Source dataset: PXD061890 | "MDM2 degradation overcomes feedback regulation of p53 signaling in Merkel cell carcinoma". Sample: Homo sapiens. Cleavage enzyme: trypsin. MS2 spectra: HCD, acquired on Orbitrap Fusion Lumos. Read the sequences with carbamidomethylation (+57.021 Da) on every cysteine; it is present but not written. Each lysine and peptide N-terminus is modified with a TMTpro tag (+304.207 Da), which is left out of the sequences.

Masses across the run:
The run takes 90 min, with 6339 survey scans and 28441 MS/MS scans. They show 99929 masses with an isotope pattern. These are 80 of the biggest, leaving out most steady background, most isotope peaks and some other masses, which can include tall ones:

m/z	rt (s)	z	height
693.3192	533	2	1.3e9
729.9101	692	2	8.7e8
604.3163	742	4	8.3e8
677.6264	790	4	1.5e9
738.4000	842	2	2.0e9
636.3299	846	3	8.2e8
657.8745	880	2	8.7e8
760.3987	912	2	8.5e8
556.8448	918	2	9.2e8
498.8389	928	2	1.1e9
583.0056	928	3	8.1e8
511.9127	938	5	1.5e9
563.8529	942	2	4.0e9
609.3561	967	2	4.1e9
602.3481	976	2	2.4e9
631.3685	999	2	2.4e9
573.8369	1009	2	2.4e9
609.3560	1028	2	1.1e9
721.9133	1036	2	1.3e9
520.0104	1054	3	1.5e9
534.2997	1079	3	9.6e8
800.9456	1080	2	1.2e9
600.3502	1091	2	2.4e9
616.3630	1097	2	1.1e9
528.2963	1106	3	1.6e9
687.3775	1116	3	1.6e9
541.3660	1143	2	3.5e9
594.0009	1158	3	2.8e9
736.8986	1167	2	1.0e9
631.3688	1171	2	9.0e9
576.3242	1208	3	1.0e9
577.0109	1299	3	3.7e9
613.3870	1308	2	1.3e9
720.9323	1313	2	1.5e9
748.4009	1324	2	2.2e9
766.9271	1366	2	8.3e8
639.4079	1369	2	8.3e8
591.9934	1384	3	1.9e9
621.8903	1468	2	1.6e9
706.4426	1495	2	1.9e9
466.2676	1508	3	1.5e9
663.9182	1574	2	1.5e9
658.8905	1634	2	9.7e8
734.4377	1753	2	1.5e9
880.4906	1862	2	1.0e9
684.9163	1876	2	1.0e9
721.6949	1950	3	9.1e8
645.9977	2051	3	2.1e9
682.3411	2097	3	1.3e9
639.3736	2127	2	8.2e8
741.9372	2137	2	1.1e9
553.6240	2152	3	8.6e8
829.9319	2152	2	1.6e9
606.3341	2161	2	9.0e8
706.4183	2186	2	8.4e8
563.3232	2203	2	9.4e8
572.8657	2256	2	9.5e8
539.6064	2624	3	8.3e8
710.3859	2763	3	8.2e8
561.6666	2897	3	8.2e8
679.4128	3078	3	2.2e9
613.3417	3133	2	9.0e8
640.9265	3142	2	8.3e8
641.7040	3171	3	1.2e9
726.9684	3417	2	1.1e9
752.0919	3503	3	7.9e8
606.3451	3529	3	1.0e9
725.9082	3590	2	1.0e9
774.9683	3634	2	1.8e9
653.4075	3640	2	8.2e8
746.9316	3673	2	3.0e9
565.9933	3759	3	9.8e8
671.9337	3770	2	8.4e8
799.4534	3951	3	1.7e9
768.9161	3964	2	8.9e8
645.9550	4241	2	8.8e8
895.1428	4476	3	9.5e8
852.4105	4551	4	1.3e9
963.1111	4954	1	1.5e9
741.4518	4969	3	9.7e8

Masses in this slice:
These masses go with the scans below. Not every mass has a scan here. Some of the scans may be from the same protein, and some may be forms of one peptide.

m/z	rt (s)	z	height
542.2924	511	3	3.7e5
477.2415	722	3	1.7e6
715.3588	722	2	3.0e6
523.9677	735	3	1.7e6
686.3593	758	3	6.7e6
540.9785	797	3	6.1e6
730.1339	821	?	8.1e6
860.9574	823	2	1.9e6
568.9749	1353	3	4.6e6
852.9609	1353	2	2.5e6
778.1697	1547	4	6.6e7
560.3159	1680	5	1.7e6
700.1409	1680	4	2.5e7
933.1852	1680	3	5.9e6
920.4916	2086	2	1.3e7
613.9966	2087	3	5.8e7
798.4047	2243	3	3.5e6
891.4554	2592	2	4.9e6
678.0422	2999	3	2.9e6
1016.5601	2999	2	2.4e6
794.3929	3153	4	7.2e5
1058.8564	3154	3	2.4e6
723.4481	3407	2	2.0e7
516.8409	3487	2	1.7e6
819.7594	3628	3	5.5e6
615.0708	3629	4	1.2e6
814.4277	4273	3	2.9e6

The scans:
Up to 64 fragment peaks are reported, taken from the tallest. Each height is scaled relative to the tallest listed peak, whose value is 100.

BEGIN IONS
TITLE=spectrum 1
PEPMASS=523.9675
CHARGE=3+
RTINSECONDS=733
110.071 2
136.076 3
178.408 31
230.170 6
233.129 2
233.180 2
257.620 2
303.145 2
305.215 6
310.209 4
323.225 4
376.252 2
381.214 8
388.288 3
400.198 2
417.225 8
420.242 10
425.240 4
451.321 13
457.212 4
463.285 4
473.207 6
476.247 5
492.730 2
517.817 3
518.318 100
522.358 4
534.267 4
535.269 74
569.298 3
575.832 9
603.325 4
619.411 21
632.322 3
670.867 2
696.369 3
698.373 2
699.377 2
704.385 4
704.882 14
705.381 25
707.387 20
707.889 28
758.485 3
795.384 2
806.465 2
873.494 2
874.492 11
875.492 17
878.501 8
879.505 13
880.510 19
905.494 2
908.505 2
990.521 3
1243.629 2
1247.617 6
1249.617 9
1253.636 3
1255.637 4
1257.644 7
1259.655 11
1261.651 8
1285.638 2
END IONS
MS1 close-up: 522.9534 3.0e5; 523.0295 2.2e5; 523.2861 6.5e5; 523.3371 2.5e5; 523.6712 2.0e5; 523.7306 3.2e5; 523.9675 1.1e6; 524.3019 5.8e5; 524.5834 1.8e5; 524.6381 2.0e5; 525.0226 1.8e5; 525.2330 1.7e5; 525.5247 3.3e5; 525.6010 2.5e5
Assignments: 136.08 (imm. Y) | 305.22 (tag ion) | 310.21 (y(3) 2+) | 417.23 (int. PYR) | 420.24 (b(1)) | 451.32 (y(1)) | 476.25 (b(5) 2+) | 518.32 (y(6) 2+) | 522.36 (y(2)) | 535.27 (b(2)) | 575.83 (y(7) 2+) | 619.41 (y(3)) | 632.32 (b(3)) | 758.49 (y(4)-NH3) | 795.38 (b(4))
Potential peptides:
1. DDPYRPAK, 0.99

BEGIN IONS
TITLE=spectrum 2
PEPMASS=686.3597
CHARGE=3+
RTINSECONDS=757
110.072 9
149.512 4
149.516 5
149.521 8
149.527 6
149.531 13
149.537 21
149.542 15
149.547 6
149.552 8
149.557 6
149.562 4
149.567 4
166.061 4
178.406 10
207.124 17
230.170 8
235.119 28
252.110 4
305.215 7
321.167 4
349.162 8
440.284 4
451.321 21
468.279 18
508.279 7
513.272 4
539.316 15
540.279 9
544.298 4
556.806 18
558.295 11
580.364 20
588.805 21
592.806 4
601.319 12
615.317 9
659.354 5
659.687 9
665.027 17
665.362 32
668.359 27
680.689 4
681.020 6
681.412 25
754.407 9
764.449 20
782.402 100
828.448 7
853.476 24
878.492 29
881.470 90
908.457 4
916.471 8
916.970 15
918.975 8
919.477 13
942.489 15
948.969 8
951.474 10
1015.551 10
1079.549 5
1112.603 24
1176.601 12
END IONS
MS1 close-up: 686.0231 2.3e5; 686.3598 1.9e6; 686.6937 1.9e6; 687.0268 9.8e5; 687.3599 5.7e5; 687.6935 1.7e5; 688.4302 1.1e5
Assignments: 110.07 (imm. H) | 207.12 (int. PH-CO) | 235.12 (int. PH) | 252.11 (int. HN) | 305.22 (tag ion) | 349.16 (int. PHN) | 440.28 (a(1)) | 451.32 (y(1)) | 468.28 (b(1)) | 508.28 (y(6)-CH4SO 2+) | 539.32 (b(2)) | 540.28 (y(6) 2+) | 556.81 (y(7)-CH4SO 2+) | 558.30 (b(7) 2+) | 580.36 (y(2)) | 588.81 (y(7) 2+) | 615.32 (b(8) 2+) | 665.03 (precursor-CH4SO 3+) | 665.36 (precursor-CH4SO 3+ isotope) | 668.36 (b(3)) | 680.69 (precursor-NH3 3+) | 681.02 (precursor-NH3 3+ isotope) | 681.41 (y(3)) | 754.41 (a(4)) | 764.45 (y(4)-CH4SO) | 782.40 (b(4)) | 828.45 (y(4)) | 853.48 (a(5)) | 878.49 (y(5)-CH4SO) | 881.47 (b(5)) | 942.49 (y(5)) | 1015.55 (y(6)-CH4SO) | 1079.55 (y(6)) | 1112.60 (y(7)-CH4SO) | 1176.60 (y(7))
Potential peptides:
1. YAENVPHNM[Oxidation]TEK, 0.99

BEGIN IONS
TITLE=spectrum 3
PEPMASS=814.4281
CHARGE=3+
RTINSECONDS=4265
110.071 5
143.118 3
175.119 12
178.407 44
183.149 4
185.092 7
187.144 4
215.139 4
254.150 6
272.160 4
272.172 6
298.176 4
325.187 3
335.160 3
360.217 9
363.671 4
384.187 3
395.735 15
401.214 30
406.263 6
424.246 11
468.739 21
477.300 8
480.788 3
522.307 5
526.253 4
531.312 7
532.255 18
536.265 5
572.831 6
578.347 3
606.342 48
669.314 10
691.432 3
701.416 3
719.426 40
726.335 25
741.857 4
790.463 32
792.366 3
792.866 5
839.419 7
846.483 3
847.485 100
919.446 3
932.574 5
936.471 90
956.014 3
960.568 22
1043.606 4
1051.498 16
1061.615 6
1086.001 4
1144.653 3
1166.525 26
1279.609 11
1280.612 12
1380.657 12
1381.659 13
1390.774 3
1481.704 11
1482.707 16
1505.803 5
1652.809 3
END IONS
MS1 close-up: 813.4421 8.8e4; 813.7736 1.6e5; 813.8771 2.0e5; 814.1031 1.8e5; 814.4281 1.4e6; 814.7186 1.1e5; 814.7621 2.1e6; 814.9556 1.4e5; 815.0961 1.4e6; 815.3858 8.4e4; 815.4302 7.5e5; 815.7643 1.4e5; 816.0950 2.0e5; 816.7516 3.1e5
Assignments: 110.07 (imm. H) | 175.12 (y(1)) | 187.14 (int. IT-CO) | 215.14 (int. IT) | 254.15 (int. GIT-H2O) | 272.16 (int. GIT) | 335.16 (y(5) 2+) | 363.67 (y(6) 2+) | 384.19 (y(3)-NH3) | 401.21 (y(3)) | 406.26 (b(1)) | 468.74 (y(8) 2+) | 477.30 (b(2)) | 526.25 (y(9) 2+) | 532.26 (y(4)) | 536.27 (int. PLGHM) | 578.35 (a(3)) | 606.34 (b(3)) | 669.31 (y(5)) | 691.43 (a(4)) | 701.42 (b(4)-H2O) | 719.43 (b(4)) | 726.34 (y(6)) | 790.46 (b(5)) | 839.42 (y(7)) | 847.49 (b(6)) | 919.45 (y(8)-NH3) | 932.57 (a(7)) | 936.47 (y(8)) | 960.57 (b(7)) | 1043.61 (b(8)-H2O) | 1051.50 (y(9)) | 1061.62 (b(8)) | 1144.65 (b(9)-H2O) | 1166.53 (y(10)) | 1279.61 (y(11)) | 1280.61 (y(11) isotope) | 1380.66 (y(12)) | 1381.66 (y(12) isotope) | 1390.77 (b(11)) | 1481.70 (y(13)) | 1482.71 (y(13) isotope) | 1505.80 (b(12))
Potential peptides:
1. TAELAGITTLDDPLGHMPER, 0.99

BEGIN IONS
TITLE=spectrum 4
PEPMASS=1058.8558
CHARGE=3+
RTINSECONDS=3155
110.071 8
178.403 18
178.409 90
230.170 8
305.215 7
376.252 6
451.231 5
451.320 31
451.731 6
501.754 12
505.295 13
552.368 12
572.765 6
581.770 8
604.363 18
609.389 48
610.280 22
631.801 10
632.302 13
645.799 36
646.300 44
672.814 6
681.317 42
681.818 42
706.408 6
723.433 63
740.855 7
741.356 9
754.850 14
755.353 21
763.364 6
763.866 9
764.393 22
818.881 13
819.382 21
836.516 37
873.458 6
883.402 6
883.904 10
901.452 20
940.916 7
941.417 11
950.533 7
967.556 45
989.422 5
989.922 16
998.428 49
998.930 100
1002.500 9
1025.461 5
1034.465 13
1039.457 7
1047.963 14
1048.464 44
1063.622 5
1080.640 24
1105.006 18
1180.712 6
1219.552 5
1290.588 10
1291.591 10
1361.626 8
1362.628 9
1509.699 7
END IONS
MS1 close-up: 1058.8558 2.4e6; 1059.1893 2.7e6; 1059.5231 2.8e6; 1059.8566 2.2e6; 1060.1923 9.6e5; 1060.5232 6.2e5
Assignments: 110.07 (imm. H) | 305.22 (tag ion) | 376.25 (b(1)) | 451.23 (b(5) 2+) | 451.32 (y(1)) | 451.73 (b(5) 2+ isotope) | 501.75 (b(6) 2+) | 505.30 (b(2)) | 552.37 (y(2)) | 572.77 (b(7)-H2O 2+) | 581.77 (b(7) 2+) | 604.36 (b(3)) | 609.39 (y(3)) | 610.28 (b(8) 2+) | 645.80 (b(9) 2+) | 646.30 (b(9) 2+ isotope) | 681.32 (b(10) 2+) | 681.82 (b(10) 2+ isotope) | 706.41 (y(4)-NH3) | 723.43 (y(4)) | 754.85 (b(11) 2+) | 755.35 (b(11) 2+ isotope) | 764.39 (b(4)) | 818.88 (b(12) 2+) | 819.38 (b(12) 2+ isotope) | 836.52 (y(5)) | 873.46 (a(5)) | 883.40 (b(13) 2+) | 883.90 (b(13) 2+ isotope) | 901.45 (b(5)) | 940.92 (b(14) 2+) | 941.42 (b(14) 2+ isotope) | 950.53 (y(6)-NH3) | 967.56 (y(6)) | 989.42 (b(15)-H2O 2+) | 989.92 (b(15)-NH3 2+) | 998.43 (b(15) 2+) | 998.93 (b(15) 2+ isotope) | 1002.50 (b(6)) | 1039.46 (b(16)-NH3 2+) | 1047.96 (b(16) 2+) | 1063.62 (y(7)-NH3) | 1080.64 (y(7)) | 1219.55 (b(8)) | 1290.59 (b(9)) | 1291.59 (b(9) isotope) | 1361.63 (b(10)) | 1362.63 (b(22) 2+)
Potential peptides:
1. AEVCHTCGAAFQEDDVIMLNGTK, 0.99

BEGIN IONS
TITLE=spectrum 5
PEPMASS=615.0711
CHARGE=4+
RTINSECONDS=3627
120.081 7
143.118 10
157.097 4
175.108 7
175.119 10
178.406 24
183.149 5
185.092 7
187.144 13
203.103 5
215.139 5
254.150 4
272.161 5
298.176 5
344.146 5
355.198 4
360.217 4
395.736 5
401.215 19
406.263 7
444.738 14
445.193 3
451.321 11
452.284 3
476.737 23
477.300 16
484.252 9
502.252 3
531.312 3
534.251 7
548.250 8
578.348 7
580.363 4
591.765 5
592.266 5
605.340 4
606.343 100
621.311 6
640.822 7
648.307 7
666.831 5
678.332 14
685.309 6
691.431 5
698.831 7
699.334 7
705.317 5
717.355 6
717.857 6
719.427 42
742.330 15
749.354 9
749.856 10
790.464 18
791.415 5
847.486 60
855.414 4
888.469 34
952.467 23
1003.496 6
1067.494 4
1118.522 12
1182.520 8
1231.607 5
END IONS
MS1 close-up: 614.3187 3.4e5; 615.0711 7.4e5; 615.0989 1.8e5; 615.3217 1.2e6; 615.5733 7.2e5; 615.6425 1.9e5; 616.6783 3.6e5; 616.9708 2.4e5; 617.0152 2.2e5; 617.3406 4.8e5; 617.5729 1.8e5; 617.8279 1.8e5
Relative to scan 3, the neutral mass is about 15.99 Da heavier. The peaks in common include scan 3's b(1), b(2), b(3), b(4), b(5), b(6), y(1) and y(3). Shifted by that mass: that scan's y(4) to 548.25, y(5) to 685.31, y(6) to 742.33, y(7) to 855.41, y(8) to 952.47.
Assignments: 175.11 (int. TT-CO) | 175.12 (y(1)) | 185.09 (int. TT-H2O) | 187.14 (int. IT-CO) | 203.10 (int. TT) | 215.14 (int. IT) | 254.15 (int. GIT-H2O) | 272.16 (int. GIT) | 344.15 (int. LDD) | 401.22 (y(3)) | 406.26 (b(1)) | 444.74 (y(8)-CH4SO 2+) | 445.19 (int. TLDD) | 476.74 (y(8) 2+) | 477.30 (b(2)) | 484.25 (y(4)-CH4SO) | 502.25 (y(9)-CH4SO 2+) | 534.25 (y(9) 2+) | 548.25 (y(4)) | 578.35 (a(3)) | 591.77 (y(10) 2+) | 592.27 (y(10) 2+ isotope) | 606.34 (b(3)) | 621.31 (y(5)-CH4SO) | 648.31 (y(11) 2+) | 666.83 (y(12)-CH4SO 2+) | 678.33 (y(6)-CH4SO) | 685.31 (y(5)) | 691.43 (a(4)) | 698.83 (y(12) 2+) | 699.33 (y(12) 2+ isotope) | 717.36 (y(13)-CH4SO 2+) | 717.86 (y(13)-CH4SO 2+ isotope) | 719.43 (b(4)) | 742.33 (y(6)) | 749.35 (y(13) 2+) | 749.86 (y(13) 2+ isotope) | 790.46 (b(5)) | 791.42 (y(7)-CH4SO) | 847.49 (b(6)) | 855.41 (y(7)) | 888.47 (y(8)-CH4SO) | 952.47 (y(8)) | 1003.50 (y(9)-CH4SO) | 1067.49 (y(9)) | 1118.52 (y(10)-CH4SO) | 1182.52 (y(10)) | 1231.61 (y(11)-CH4SO)
Potential peptides:
1. TAELAGITTLDDPLGHM[Oxidation]PER, 0.99

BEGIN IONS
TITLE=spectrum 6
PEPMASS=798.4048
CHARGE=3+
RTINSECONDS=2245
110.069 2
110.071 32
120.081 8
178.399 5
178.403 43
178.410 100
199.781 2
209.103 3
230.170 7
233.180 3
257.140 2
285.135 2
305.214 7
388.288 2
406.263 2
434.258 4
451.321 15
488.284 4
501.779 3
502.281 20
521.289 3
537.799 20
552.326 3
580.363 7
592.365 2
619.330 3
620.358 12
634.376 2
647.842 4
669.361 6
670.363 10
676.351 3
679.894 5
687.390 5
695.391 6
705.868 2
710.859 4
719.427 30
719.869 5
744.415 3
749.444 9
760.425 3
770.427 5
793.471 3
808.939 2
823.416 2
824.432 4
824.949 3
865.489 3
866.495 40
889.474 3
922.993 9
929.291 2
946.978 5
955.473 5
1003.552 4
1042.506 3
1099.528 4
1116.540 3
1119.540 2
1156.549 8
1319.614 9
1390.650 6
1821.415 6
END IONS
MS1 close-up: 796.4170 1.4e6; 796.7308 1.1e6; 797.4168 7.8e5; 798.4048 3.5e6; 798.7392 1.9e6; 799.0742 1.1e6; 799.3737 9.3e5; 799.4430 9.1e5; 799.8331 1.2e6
Assignments: 110.07 (imm. H) | 120.08 (imm. F) | 209.10 (int. HA) | 257.14 (int. FH-CO) | 285.14 (int. FH) | 305.21 (tag ion) | 406.26 (a(1)) | 434.26 (b(1)) | 451.32 (y(1)) | 502.28 (b(6) 2+) | 521.29 (b(2)) | 537.80 (b(7) 2+) | 580.36 (y(2)) | 592.37 (a(3)) | 619.33 (b(8) 2+) | 620.36 (b(3)) | 647.84 (b(9) 2+) | 676.35 (b(10) 2+) | 695.39 (y(3)) | 710.86 (b(11)-H2O 2+) | 719.43 (b(4)) | 719.87 (b(11) 2+) | 824.43 (y(4)) | 866.50 (b(5)) | 955.47 (y(5)) | 1003.55 (b(6)) | 1042.51 (y(6)) | 1099.53 (y(7)) | 1156.55 (y(8)) | 1319.61 (y(9)) | 1390.65 (y(10))
Potential peptides:
1. ESVVFHAYGGSMEDEK, 0.99

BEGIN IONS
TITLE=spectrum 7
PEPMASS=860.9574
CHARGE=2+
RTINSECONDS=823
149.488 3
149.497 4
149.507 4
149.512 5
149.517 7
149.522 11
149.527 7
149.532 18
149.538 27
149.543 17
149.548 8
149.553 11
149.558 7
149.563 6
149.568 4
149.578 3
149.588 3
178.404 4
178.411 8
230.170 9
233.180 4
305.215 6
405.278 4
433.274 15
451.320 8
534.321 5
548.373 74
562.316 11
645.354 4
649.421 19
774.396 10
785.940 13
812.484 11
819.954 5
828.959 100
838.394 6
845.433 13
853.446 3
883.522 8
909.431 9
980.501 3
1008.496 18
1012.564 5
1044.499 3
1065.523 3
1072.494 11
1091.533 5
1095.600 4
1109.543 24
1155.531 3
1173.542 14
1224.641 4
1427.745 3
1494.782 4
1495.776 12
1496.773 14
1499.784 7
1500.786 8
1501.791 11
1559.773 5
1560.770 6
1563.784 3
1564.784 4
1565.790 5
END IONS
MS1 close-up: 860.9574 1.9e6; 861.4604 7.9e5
Assignments: 305.22 (tag ion) | 405.28 (a(1)) | 433.27 (b(1)) | 451.32 (y(1)) | 534.32 (a(2)) | 548.37 (y(2)) | 562.32 (b(2)) | 645.35 (b(3)-CH4SO) | 649.42 (y(3)) | 774.40 (b(4)-CH4SO) | 812.48 (y(4)) | 828.96 (precursor-CH4SO 2+) | 838.39 (b(4)) | 845.43 (b(5)-CH4SO) | 883.52 (y(5)) | 909.43 (b(5)) | 1008.50 (b(6)-CH4SO) | 1012.56 (y(6)) | 1044.50 (a(6)) | 1072.49 (b(6)) | 1095.60 (y(7)-CH4SO) | 1109.54 (b(7)-CH4SO) | 1155.53 (b(7)-H2O) | 1173.54 (b(7)) | 1224.64 (y(8)-CH4SO)
Potential peptides:
1. QEM[Oxidation]EAYTPK, 0.99

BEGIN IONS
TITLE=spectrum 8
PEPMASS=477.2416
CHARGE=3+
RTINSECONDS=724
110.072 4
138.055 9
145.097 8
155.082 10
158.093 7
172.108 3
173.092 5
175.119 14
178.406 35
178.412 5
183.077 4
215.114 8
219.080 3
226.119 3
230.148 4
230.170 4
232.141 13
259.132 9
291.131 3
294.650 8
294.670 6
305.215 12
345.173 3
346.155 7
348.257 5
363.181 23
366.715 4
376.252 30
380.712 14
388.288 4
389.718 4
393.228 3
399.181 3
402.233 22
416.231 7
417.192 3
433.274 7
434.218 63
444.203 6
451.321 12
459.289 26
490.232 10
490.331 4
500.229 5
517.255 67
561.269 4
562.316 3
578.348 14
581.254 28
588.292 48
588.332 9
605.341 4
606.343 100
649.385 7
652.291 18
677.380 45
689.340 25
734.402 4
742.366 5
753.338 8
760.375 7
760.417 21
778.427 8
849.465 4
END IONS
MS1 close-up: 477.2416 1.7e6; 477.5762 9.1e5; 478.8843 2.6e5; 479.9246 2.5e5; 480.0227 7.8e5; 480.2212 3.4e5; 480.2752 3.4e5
Assignments: 145.10 (int. AT-CO) | 155.08 (int. AT-H2O) | 158.09 (y(1)-NH3) | 173.09 (int. AT) | 175.12 (y(1)) | 215.11 (y(2)-NH3) | 219.08 (int. AM[Oxidation]) | 232.14 (y(2)) | 259.13 (y(5)-CH4SO 2+) | 291.13 (y(5) 2+) | 305.22 (tag ion) | 345.17 (y(3)-H2O) | 346.16 (y(3)-NH3) | 348.26 (a(1)) | 363.18 (y(3)) | 376.25 (b(1)) | 417.19 (y(4)-NH3) | 434.22 (y(4)) | 459.29 (b(2)-H2O) | 517.26 (y(5)-CH4SO) | 578.35 (a(3)) | 581.25 (y(5)) | 588.29 (y(6)-CH4SO) | 588.33 (b(3)-H2O) | 606.34 (b(3)) | 649.39 (a(4)) | 652.29 (y(6)) | 677.38 (b(4)) | 689.34 (y(7)-CH4SO) | 753.34 (y(7)) | 760.38 (y(8)-CH4SO) | 760.42 (b(5)-H2O) | 778.43 (b(5)) | 849.47 (b(6))
Potential peptides:
1. ATEATAM[Oxidation]AMGR, 0.99

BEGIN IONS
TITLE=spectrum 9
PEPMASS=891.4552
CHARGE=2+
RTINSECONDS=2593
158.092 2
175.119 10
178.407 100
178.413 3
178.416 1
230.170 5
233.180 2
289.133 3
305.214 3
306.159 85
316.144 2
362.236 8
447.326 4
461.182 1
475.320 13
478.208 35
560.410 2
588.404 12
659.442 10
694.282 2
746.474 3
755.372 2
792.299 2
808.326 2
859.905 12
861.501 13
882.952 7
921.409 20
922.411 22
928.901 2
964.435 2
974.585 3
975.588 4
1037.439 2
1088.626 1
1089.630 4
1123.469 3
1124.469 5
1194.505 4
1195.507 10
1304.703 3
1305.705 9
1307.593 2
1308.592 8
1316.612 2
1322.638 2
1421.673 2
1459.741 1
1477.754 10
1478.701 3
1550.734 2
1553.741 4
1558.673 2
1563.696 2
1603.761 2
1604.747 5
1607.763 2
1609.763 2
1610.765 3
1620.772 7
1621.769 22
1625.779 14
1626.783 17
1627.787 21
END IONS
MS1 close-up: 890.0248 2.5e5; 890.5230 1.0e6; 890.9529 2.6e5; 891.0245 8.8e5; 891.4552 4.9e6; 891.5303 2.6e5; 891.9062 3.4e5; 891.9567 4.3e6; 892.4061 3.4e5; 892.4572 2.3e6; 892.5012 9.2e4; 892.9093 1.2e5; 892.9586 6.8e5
Assignments: 158.09 (y(1)-NH3) | 175.12 (y(1)) | 289.13 (y(2)-NH3) | 305.21 (tag ion) | 306.16 (y(2)) | 362.24 (b(1)) | 447.33 (a(2)) | 461.18 (y(4)-NH3) | 475.32 (b(2)) | 478.21 (y(4)) | 560.41 (a(3)) | 588.40 (b(3)) | 659.44 (b(4)) | 694.28 (y(6)) | 746.47 (b(5)) | 808.33 (y(7)) | 861.50 (b(6)) | 921.41 (y(8)) | 922.41 (y(8) isotope) | 974.59 (b(7)) | 1088.63 (b(8)) | 1123.47 (y(10)) | 1194.51 (y(11)) | 1304.70 (b(10)) | 1307.59 (y(12))
Potential peptides:
1. GLLASDLNTDGDMR, 0.99

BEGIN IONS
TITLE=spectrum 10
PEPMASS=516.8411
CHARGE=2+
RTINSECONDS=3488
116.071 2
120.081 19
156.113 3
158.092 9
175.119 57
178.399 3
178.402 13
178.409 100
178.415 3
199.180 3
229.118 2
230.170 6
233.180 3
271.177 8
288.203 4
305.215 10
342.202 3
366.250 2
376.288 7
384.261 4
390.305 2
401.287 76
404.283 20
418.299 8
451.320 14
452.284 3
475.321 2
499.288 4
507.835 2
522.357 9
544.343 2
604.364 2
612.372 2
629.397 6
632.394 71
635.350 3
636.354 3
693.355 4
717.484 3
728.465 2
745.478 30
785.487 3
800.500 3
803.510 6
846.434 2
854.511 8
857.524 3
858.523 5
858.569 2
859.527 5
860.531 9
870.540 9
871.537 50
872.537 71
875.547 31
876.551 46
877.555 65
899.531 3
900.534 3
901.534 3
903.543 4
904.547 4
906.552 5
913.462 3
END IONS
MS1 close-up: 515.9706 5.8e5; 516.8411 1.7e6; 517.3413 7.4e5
Assignments: no ion series assigned
Potential peptides: unidentified

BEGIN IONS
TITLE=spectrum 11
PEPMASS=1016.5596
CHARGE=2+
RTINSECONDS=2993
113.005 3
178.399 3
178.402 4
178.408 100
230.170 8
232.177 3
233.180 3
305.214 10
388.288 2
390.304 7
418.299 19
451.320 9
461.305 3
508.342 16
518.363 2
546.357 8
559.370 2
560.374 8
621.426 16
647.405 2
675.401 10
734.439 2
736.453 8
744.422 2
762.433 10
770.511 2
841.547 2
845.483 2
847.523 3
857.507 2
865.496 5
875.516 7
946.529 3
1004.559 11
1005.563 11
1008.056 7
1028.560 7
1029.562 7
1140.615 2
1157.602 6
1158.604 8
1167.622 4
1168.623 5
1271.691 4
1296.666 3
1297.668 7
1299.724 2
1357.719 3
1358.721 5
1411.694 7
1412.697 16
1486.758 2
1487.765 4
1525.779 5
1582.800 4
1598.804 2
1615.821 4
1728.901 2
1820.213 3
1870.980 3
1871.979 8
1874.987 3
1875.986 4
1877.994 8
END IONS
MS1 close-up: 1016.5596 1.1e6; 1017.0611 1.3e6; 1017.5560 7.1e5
Assignments: 305.21 (tag ion) | 390.30 (a(1)) | 418.30 (b(1)) | 451.32 (y(1)) | 508.34 (y(2)) | 518.36 (a(2)) | 546.36 (b(2)) | 621.43 (y(3)) | 647.41 (a(3)) | 675.40 (b(3)) | 734.44 (a(4)) | 736.45 (y(4)) | 744.42 (b(4)-H2O) | 762.43 (b(4)) | 847.52 (a(5)) | 857.51 (b(5)-H2O) | 865.50 (y(5)) | 875.52 (b(5)) | 1004.56 (b(6)) | 1005.56 (b(6) isotope) | 1008.06 (precursor-NH3 2+) | 1028.56 (y(6)) | 1029.56 (y(6) isotope) | 1157.60 (y(7)) | 1158.60 (y(7) isotope) | 1167.62 (b(7)) | 1168.62 (b(7) isotope) | 1296.67 (b(8)) | 1357.72 (y(9)) | 1358.72 (y(9) isotope) | 1411.69 (b(9)) | 1486.76 (y(10))
Potential peptides:
1. LQESIEYEDLGK, 0.99

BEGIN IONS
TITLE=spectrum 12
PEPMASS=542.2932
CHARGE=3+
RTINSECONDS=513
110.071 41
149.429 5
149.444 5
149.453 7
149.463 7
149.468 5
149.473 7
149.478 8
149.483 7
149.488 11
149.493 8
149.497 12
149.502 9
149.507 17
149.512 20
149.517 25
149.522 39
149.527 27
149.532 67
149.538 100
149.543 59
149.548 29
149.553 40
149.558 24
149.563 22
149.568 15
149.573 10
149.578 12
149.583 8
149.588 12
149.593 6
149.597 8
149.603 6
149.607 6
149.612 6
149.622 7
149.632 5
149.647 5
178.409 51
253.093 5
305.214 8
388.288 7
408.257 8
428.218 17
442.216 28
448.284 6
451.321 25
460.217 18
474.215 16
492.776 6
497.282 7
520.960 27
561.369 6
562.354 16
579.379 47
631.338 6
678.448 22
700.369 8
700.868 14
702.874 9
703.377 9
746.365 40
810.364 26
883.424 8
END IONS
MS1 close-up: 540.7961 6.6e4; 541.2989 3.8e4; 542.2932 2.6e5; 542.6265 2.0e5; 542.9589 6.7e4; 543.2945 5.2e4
Assignments: 110.07 (imm. H) | 305.21 (tag ion) | 408.26 (y(4) 2+) | 451.32 (y(1)) | 474.22 (b(5) 2+) | 520.96 (precursor-CH4SO 3+) | 561.37 (y(2)-H2O) | 562.35 (y(2)-NH3) | 579.38 (y(2)) | 631.34 (b(3)-CH4SO) | 678.45 (y(3)) | 746.37 (b(4)-CH4SO) | 810.36 (b(4)) | 883.42 (b(5)-CH4SO)
Potential peptides:
1. M[Oxidation]NEDHVQK, 0.99

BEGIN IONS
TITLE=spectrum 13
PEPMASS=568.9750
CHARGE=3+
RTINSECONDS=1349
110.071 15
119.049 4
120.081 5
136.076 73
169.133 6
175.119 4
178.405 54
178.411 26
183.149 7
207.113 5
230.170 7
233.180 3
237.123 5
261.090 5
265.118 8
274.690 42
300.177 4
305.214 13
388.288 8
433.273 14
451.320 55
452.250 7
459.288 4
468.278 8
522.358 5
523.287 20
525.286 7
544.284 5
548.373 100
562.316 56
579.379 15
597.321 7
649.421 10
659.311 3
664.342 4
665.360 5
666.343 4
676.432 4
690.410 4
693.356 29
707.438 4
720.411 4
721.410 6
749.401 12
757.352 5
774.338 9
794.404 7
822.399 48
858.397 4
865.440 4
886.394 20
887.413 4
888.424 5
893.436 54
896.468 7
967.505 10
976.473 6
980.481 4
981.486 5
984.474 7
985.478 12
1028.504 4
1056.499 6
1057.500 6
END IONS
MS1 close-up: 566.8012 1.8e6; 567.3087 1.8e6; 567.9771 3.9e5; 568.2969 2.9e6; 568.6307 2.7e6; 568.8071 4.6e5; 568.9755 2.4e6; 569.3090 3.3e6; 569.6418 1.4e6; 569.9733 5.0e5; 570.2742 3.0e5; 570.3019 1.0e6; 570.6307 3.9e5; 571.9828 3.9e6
Compared with scan 7, the neutral mass is about 16.00 Da lighter. The peaks in common include scan 7's b(1), b(2), y(1), y(2) and y(3). Moved by the same mass: scan 7's b(4) to 822.40, b(5) to 893.44, b(6) to 1056.50.
Assignments: 136.08 (imm. Y) | 237.12 (int. YT-CO) | 261.09 (int. EM) | 265.12 (int. YT) | 274.69 (y(2) 2+) | 305.21 (tag ion) | 433.27 (b(1)) | 451.32 (y(1)) | 548.37 (y(2)) | 562.32 (b(2)) | 649.42 (y(3)) | 665.36 (a(3)) | 693.36 (b(3)) | 794.40 (a(4)) | 822.40 (b(4)) | 865.44 (a(5)) | 893.44 (b(5)) | 1028.50 (a(6)) | 1056.50 (b(6)) | 1057.50 (b(6) isotope)
Potential peptides:
1. QEMEAYTPK, 0.99

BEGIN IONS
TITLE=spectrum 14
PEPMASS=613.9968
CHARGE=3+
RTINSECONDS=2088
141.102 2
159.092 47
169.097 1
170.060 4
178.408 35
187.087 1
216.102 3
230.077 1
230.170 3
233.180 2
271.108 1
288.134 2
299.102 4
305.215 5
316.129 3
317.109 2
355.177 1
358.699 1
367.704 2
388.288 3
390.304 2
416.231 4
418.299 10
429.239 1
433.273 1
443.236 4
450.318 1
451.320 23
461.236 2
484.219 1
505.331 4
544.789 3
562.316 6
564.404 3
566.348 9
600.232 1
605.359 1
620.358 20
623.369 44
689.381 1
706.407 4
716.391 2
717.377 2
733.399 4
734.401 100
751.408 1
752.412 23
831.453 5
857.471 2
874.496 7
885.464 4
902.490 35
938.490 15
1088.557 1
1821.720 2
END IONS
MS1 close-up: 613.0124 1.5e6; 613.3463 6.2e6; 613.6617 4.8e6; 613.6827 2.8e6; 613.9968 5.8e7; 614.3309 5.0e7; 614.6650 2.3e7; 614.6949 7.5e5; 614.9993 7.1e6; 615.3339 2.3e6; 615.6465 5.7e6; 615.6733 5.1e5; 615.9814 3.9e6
Assignments: 141.10 (int. PA-CO) | 159.09 (imm. W) | 169.10 (int. PA) | 230.08 (int. DN) | 288.13 (int. WE-CO) | 305.22 (tag ion) | 316.13 (int. WE) | 317.11 (int. SDN) | 355.18 (int. PAW) | 367.70 (y(4)-H2O 2+) | 390.30 (a(1)) | 418.30 (b(1)) | 451.32 (y(1)) | 461.24 (y(5)-NH3 2+) | 484.22 (int. PAWE) | 505.33 (b(2)) | 544.79 (y(7)-H2O 2+) | 566.35 (y(2)) | 605.36 (y(3)-H2O) | 620.36 (b(3)) | 623.37 (y(3)) | 706.41 (a(4)) | 716.39 (b(4)-H2O) | 717.38 (b(4)-NH3) | 734.40 (b(4)) | 752.41 (y(4)) | 831.45 (b(5)) | 874.50 (a(6)) | 885.46 (b(6)-NH3) | 902.49 (b(6)) | 938.49 (y(5))
Potential peptides:
1. LSDNPAWEGDK, 0.99

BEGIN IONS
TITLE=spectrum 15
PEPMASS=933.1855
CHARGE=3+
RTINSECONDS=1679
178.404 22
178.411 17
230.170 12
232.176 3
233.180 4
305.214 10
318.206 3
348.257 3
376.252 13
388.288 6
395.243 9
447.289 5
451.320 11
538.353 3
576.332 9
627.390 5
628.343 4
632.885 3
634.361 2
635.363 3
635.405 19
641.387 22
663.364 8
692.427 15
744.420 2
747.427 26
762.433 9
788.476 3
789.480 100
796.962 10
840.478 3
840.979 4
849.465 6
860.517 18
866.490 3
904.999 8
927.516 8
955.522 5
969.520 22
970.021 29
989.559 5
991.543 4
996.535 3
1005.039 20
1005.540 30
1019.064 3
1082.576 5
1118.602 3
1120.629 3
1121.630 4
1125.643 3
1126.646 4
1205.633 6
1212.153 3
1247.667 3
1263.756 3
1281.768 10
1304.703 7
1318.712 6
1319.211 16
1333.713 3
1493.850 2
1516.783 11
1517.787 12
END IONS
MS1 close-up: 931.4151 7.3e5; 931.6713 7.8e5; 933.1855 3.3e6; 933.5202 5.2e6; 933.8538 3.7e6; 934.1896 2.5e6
Assignments: 305.21 (tag ion) | 318.21 (y(3) 2+) | 348.26 (a(1)) | 376.25 (b(1)) | 395.24 (y(5) 2+) | 447.29 (b(2)) | 451.32 (y(1)) | 538.35 (y(2)) | 576.33 (b(3)) | 635.41 (y(3)) | 641.39 (b(7) 2+) | 663.36 (b(4)) | 692.43 (y(4)) | 744.42 (b(5)-H2O) | 747.43 (b(9) 2+) | 762.43 (b(5)) | 789.48 (y(5)) | 796.96 (b(10) 2+) | 840.48 (b(11) 2+) | 840.98 (b(11) 2+ isotope) | 849.47 (b(6)) | 860.52 (y(6)) | 905.00 (b(12) 2+) | 927.52 (precursor-NH3 3+) | 969.52 (b(13) 2+) | 970.02 (b(13) 2+ isotope) | 989.56 (y(7)) | 996.54 (b(14)-NH3 2+) | 1005.04 (b(14) 2+) | 1005.54 (b(14) 2+ isotope) | 1118.60 (y(8)) | 1205.63 (y(9)) | 1263.76 (b(7)-H2O) | 1281.77 (b(7)) | 1304.70 (y(10)) | 1493.85 (b(9)) | 1516.78 (y(12)) | 1517.79 (y(12) isotope)
Potential peptides:
1. AAESVSKPDVSEEAPGPSK, 0.99

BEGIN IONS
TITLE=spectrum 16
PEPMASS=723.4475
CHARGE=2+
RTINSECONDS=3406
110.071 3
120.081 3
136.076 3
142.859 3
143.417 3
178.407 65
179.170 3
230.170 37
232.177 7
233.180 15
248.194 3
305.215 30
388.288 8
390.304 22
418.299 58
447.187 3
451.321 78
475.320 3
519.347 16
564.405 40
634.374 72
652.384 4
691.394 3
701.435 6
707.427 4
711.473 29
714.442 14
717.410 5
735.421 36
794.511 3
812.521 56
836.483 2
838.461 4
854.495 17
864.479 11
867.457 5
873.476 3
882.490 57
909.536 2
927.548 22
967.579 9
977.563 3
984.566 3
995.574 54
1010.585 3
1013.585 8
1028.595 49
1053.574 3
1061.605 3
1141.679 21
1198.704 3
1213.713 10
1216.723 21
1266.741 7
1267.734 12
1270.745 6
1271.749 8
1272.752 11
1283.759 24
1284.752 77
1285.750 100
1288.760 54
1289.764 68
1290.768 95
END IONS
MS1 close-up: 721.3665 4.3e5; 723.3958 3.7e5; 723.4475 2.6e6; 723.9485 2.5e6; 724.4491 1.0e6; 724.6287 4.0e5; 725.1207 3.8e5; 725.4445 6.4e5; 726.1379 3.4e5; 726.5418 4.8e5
Assignments: 120.08 (imm. F) | 305.22 (tag ion) | 390.30 (a(1)) | 418.30 (b(1)) | 451.32 (y(1)) | 519.35 (b(2)) | 564.41 (y(2)) | 634.37 (b(3)) | 707.43 (a(4)) | 711.47 (y(3)) | 714.44 (precursor-H2O 2+) | 717.41 (b(4)-H2O) | 735.42 (b(4)) | 794.51 (y(4)-H2O) | 812.52 (y(4)) | 854.50 (a(5)) | 864.48 (b(5)-H2O) | 882.49 (b(5)) | 909.54 (y(5)-H2O) | 927.55 (y(5)) | 967.58 (a(6)) | 977.56 (b(6)-H2O) | 995.57 (b(6)) | 1010.59 (y(6)-H2O) | 1028.60 (y(6))
Potential peptides:
1. LTDTFLK, 0.99

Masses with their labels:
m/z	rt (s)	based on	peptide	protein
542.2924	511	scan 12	M[Oxidation]NEDHVQK	RIOK3
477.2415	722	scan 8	ATEATAM[Oxidation]AMGR	GATAD2A
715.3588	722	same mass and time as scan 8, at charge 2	ATEATAM[Oxidation]AMGR	GATAD2A
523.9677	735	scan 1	DDPYRPAK	RIOK3
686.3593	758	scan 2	YAENVPHNM[Oxidation]TEK	GTF2H1
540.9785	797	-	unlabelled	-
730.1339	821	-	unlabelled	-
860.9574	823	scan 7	QEM[Oxidation]EAYTPK	GTF2H1
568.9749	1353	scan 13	QEMEAYTPK	GTF2H1
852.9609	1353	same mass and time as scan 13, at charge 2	QEMEAYTPK	GTF2H1
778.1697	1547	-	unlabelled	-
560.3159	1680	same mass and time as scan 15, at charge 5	AAESVSKPDVSEEAPGPSK	RTF2
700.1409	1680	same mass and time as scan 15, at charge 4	AAESVSKPDVSEEAPGPSK	RTF2
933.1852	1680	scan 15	AAESVSKPDVSEEAPGPSK	RTF2
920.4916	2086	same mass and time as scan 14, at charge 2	LSDNPAWEGDK	RTF2
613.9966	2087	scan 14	LSDNPAWEGDK	RTF2
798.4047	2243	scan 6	ESVVFHAYGGSMEDEK	RIOK3
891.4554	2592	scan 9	GLLASDLNTDGDMR	GATAD2A
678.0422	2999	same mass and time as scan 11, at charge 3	LQESIEYEDLGK	GTF2H1
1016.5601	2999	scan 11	LQESIEYEDLGK	GTF2H1
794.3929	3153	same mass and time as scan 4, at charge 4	AEVCHTCGAAFQEDDVIMLNGTK	RTF2
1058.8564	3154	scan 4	AEVCHTCGAAFQEDDVIMLNGTK	RTF2
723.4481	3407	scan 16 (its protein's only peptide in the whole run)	LTDTFLK	TRAPPC13 (rests on one peptide)
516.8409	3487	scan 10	unlabelled	-
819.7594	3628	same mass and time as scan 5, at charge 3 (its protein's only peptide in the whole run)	TAELAGITTLDDPLGHM[Oxidation]PER	MYD88 (rests on one peptide)
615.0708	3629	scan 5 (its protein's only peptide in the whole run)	TAELAGITTLDDPLGHM[Oxidation]PER	MYD88 (rests on one peptide)
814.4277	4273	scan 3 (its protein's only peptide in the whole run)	TAELAGITTLDDPLGHMPER	MYD88 (rests on one peptide)

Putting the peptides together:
- Scans 1, 6 and 12: 3 peptides of Serine/threonine-protein kinase RIO3 (RIOK3, O14730). These scans cover residues 139-146, 262-277 and 491-498 of its 519 residues.
- Scans 2, 7, 11 and 13: 3 peptides of General transcription factor IIH subunit 1 (GTF2H1, P32780). These scans cover residues 207-218, 354-365 and 409-417 of its 548 residues.
- Scans 4, 14 and 15: 3 peptides of Replication termination factor 2 (RTF2, Q9BY42). These scans cover residues 93-103, 154-176 and 204-222 of its 306 residues.
- Scans 8 and 9: 2 peptides of Transcriptional repressor p66-alpha (GATAD2A, Q86YP4). These scans cover residues 34-47 and 63-73 of its 633 residues.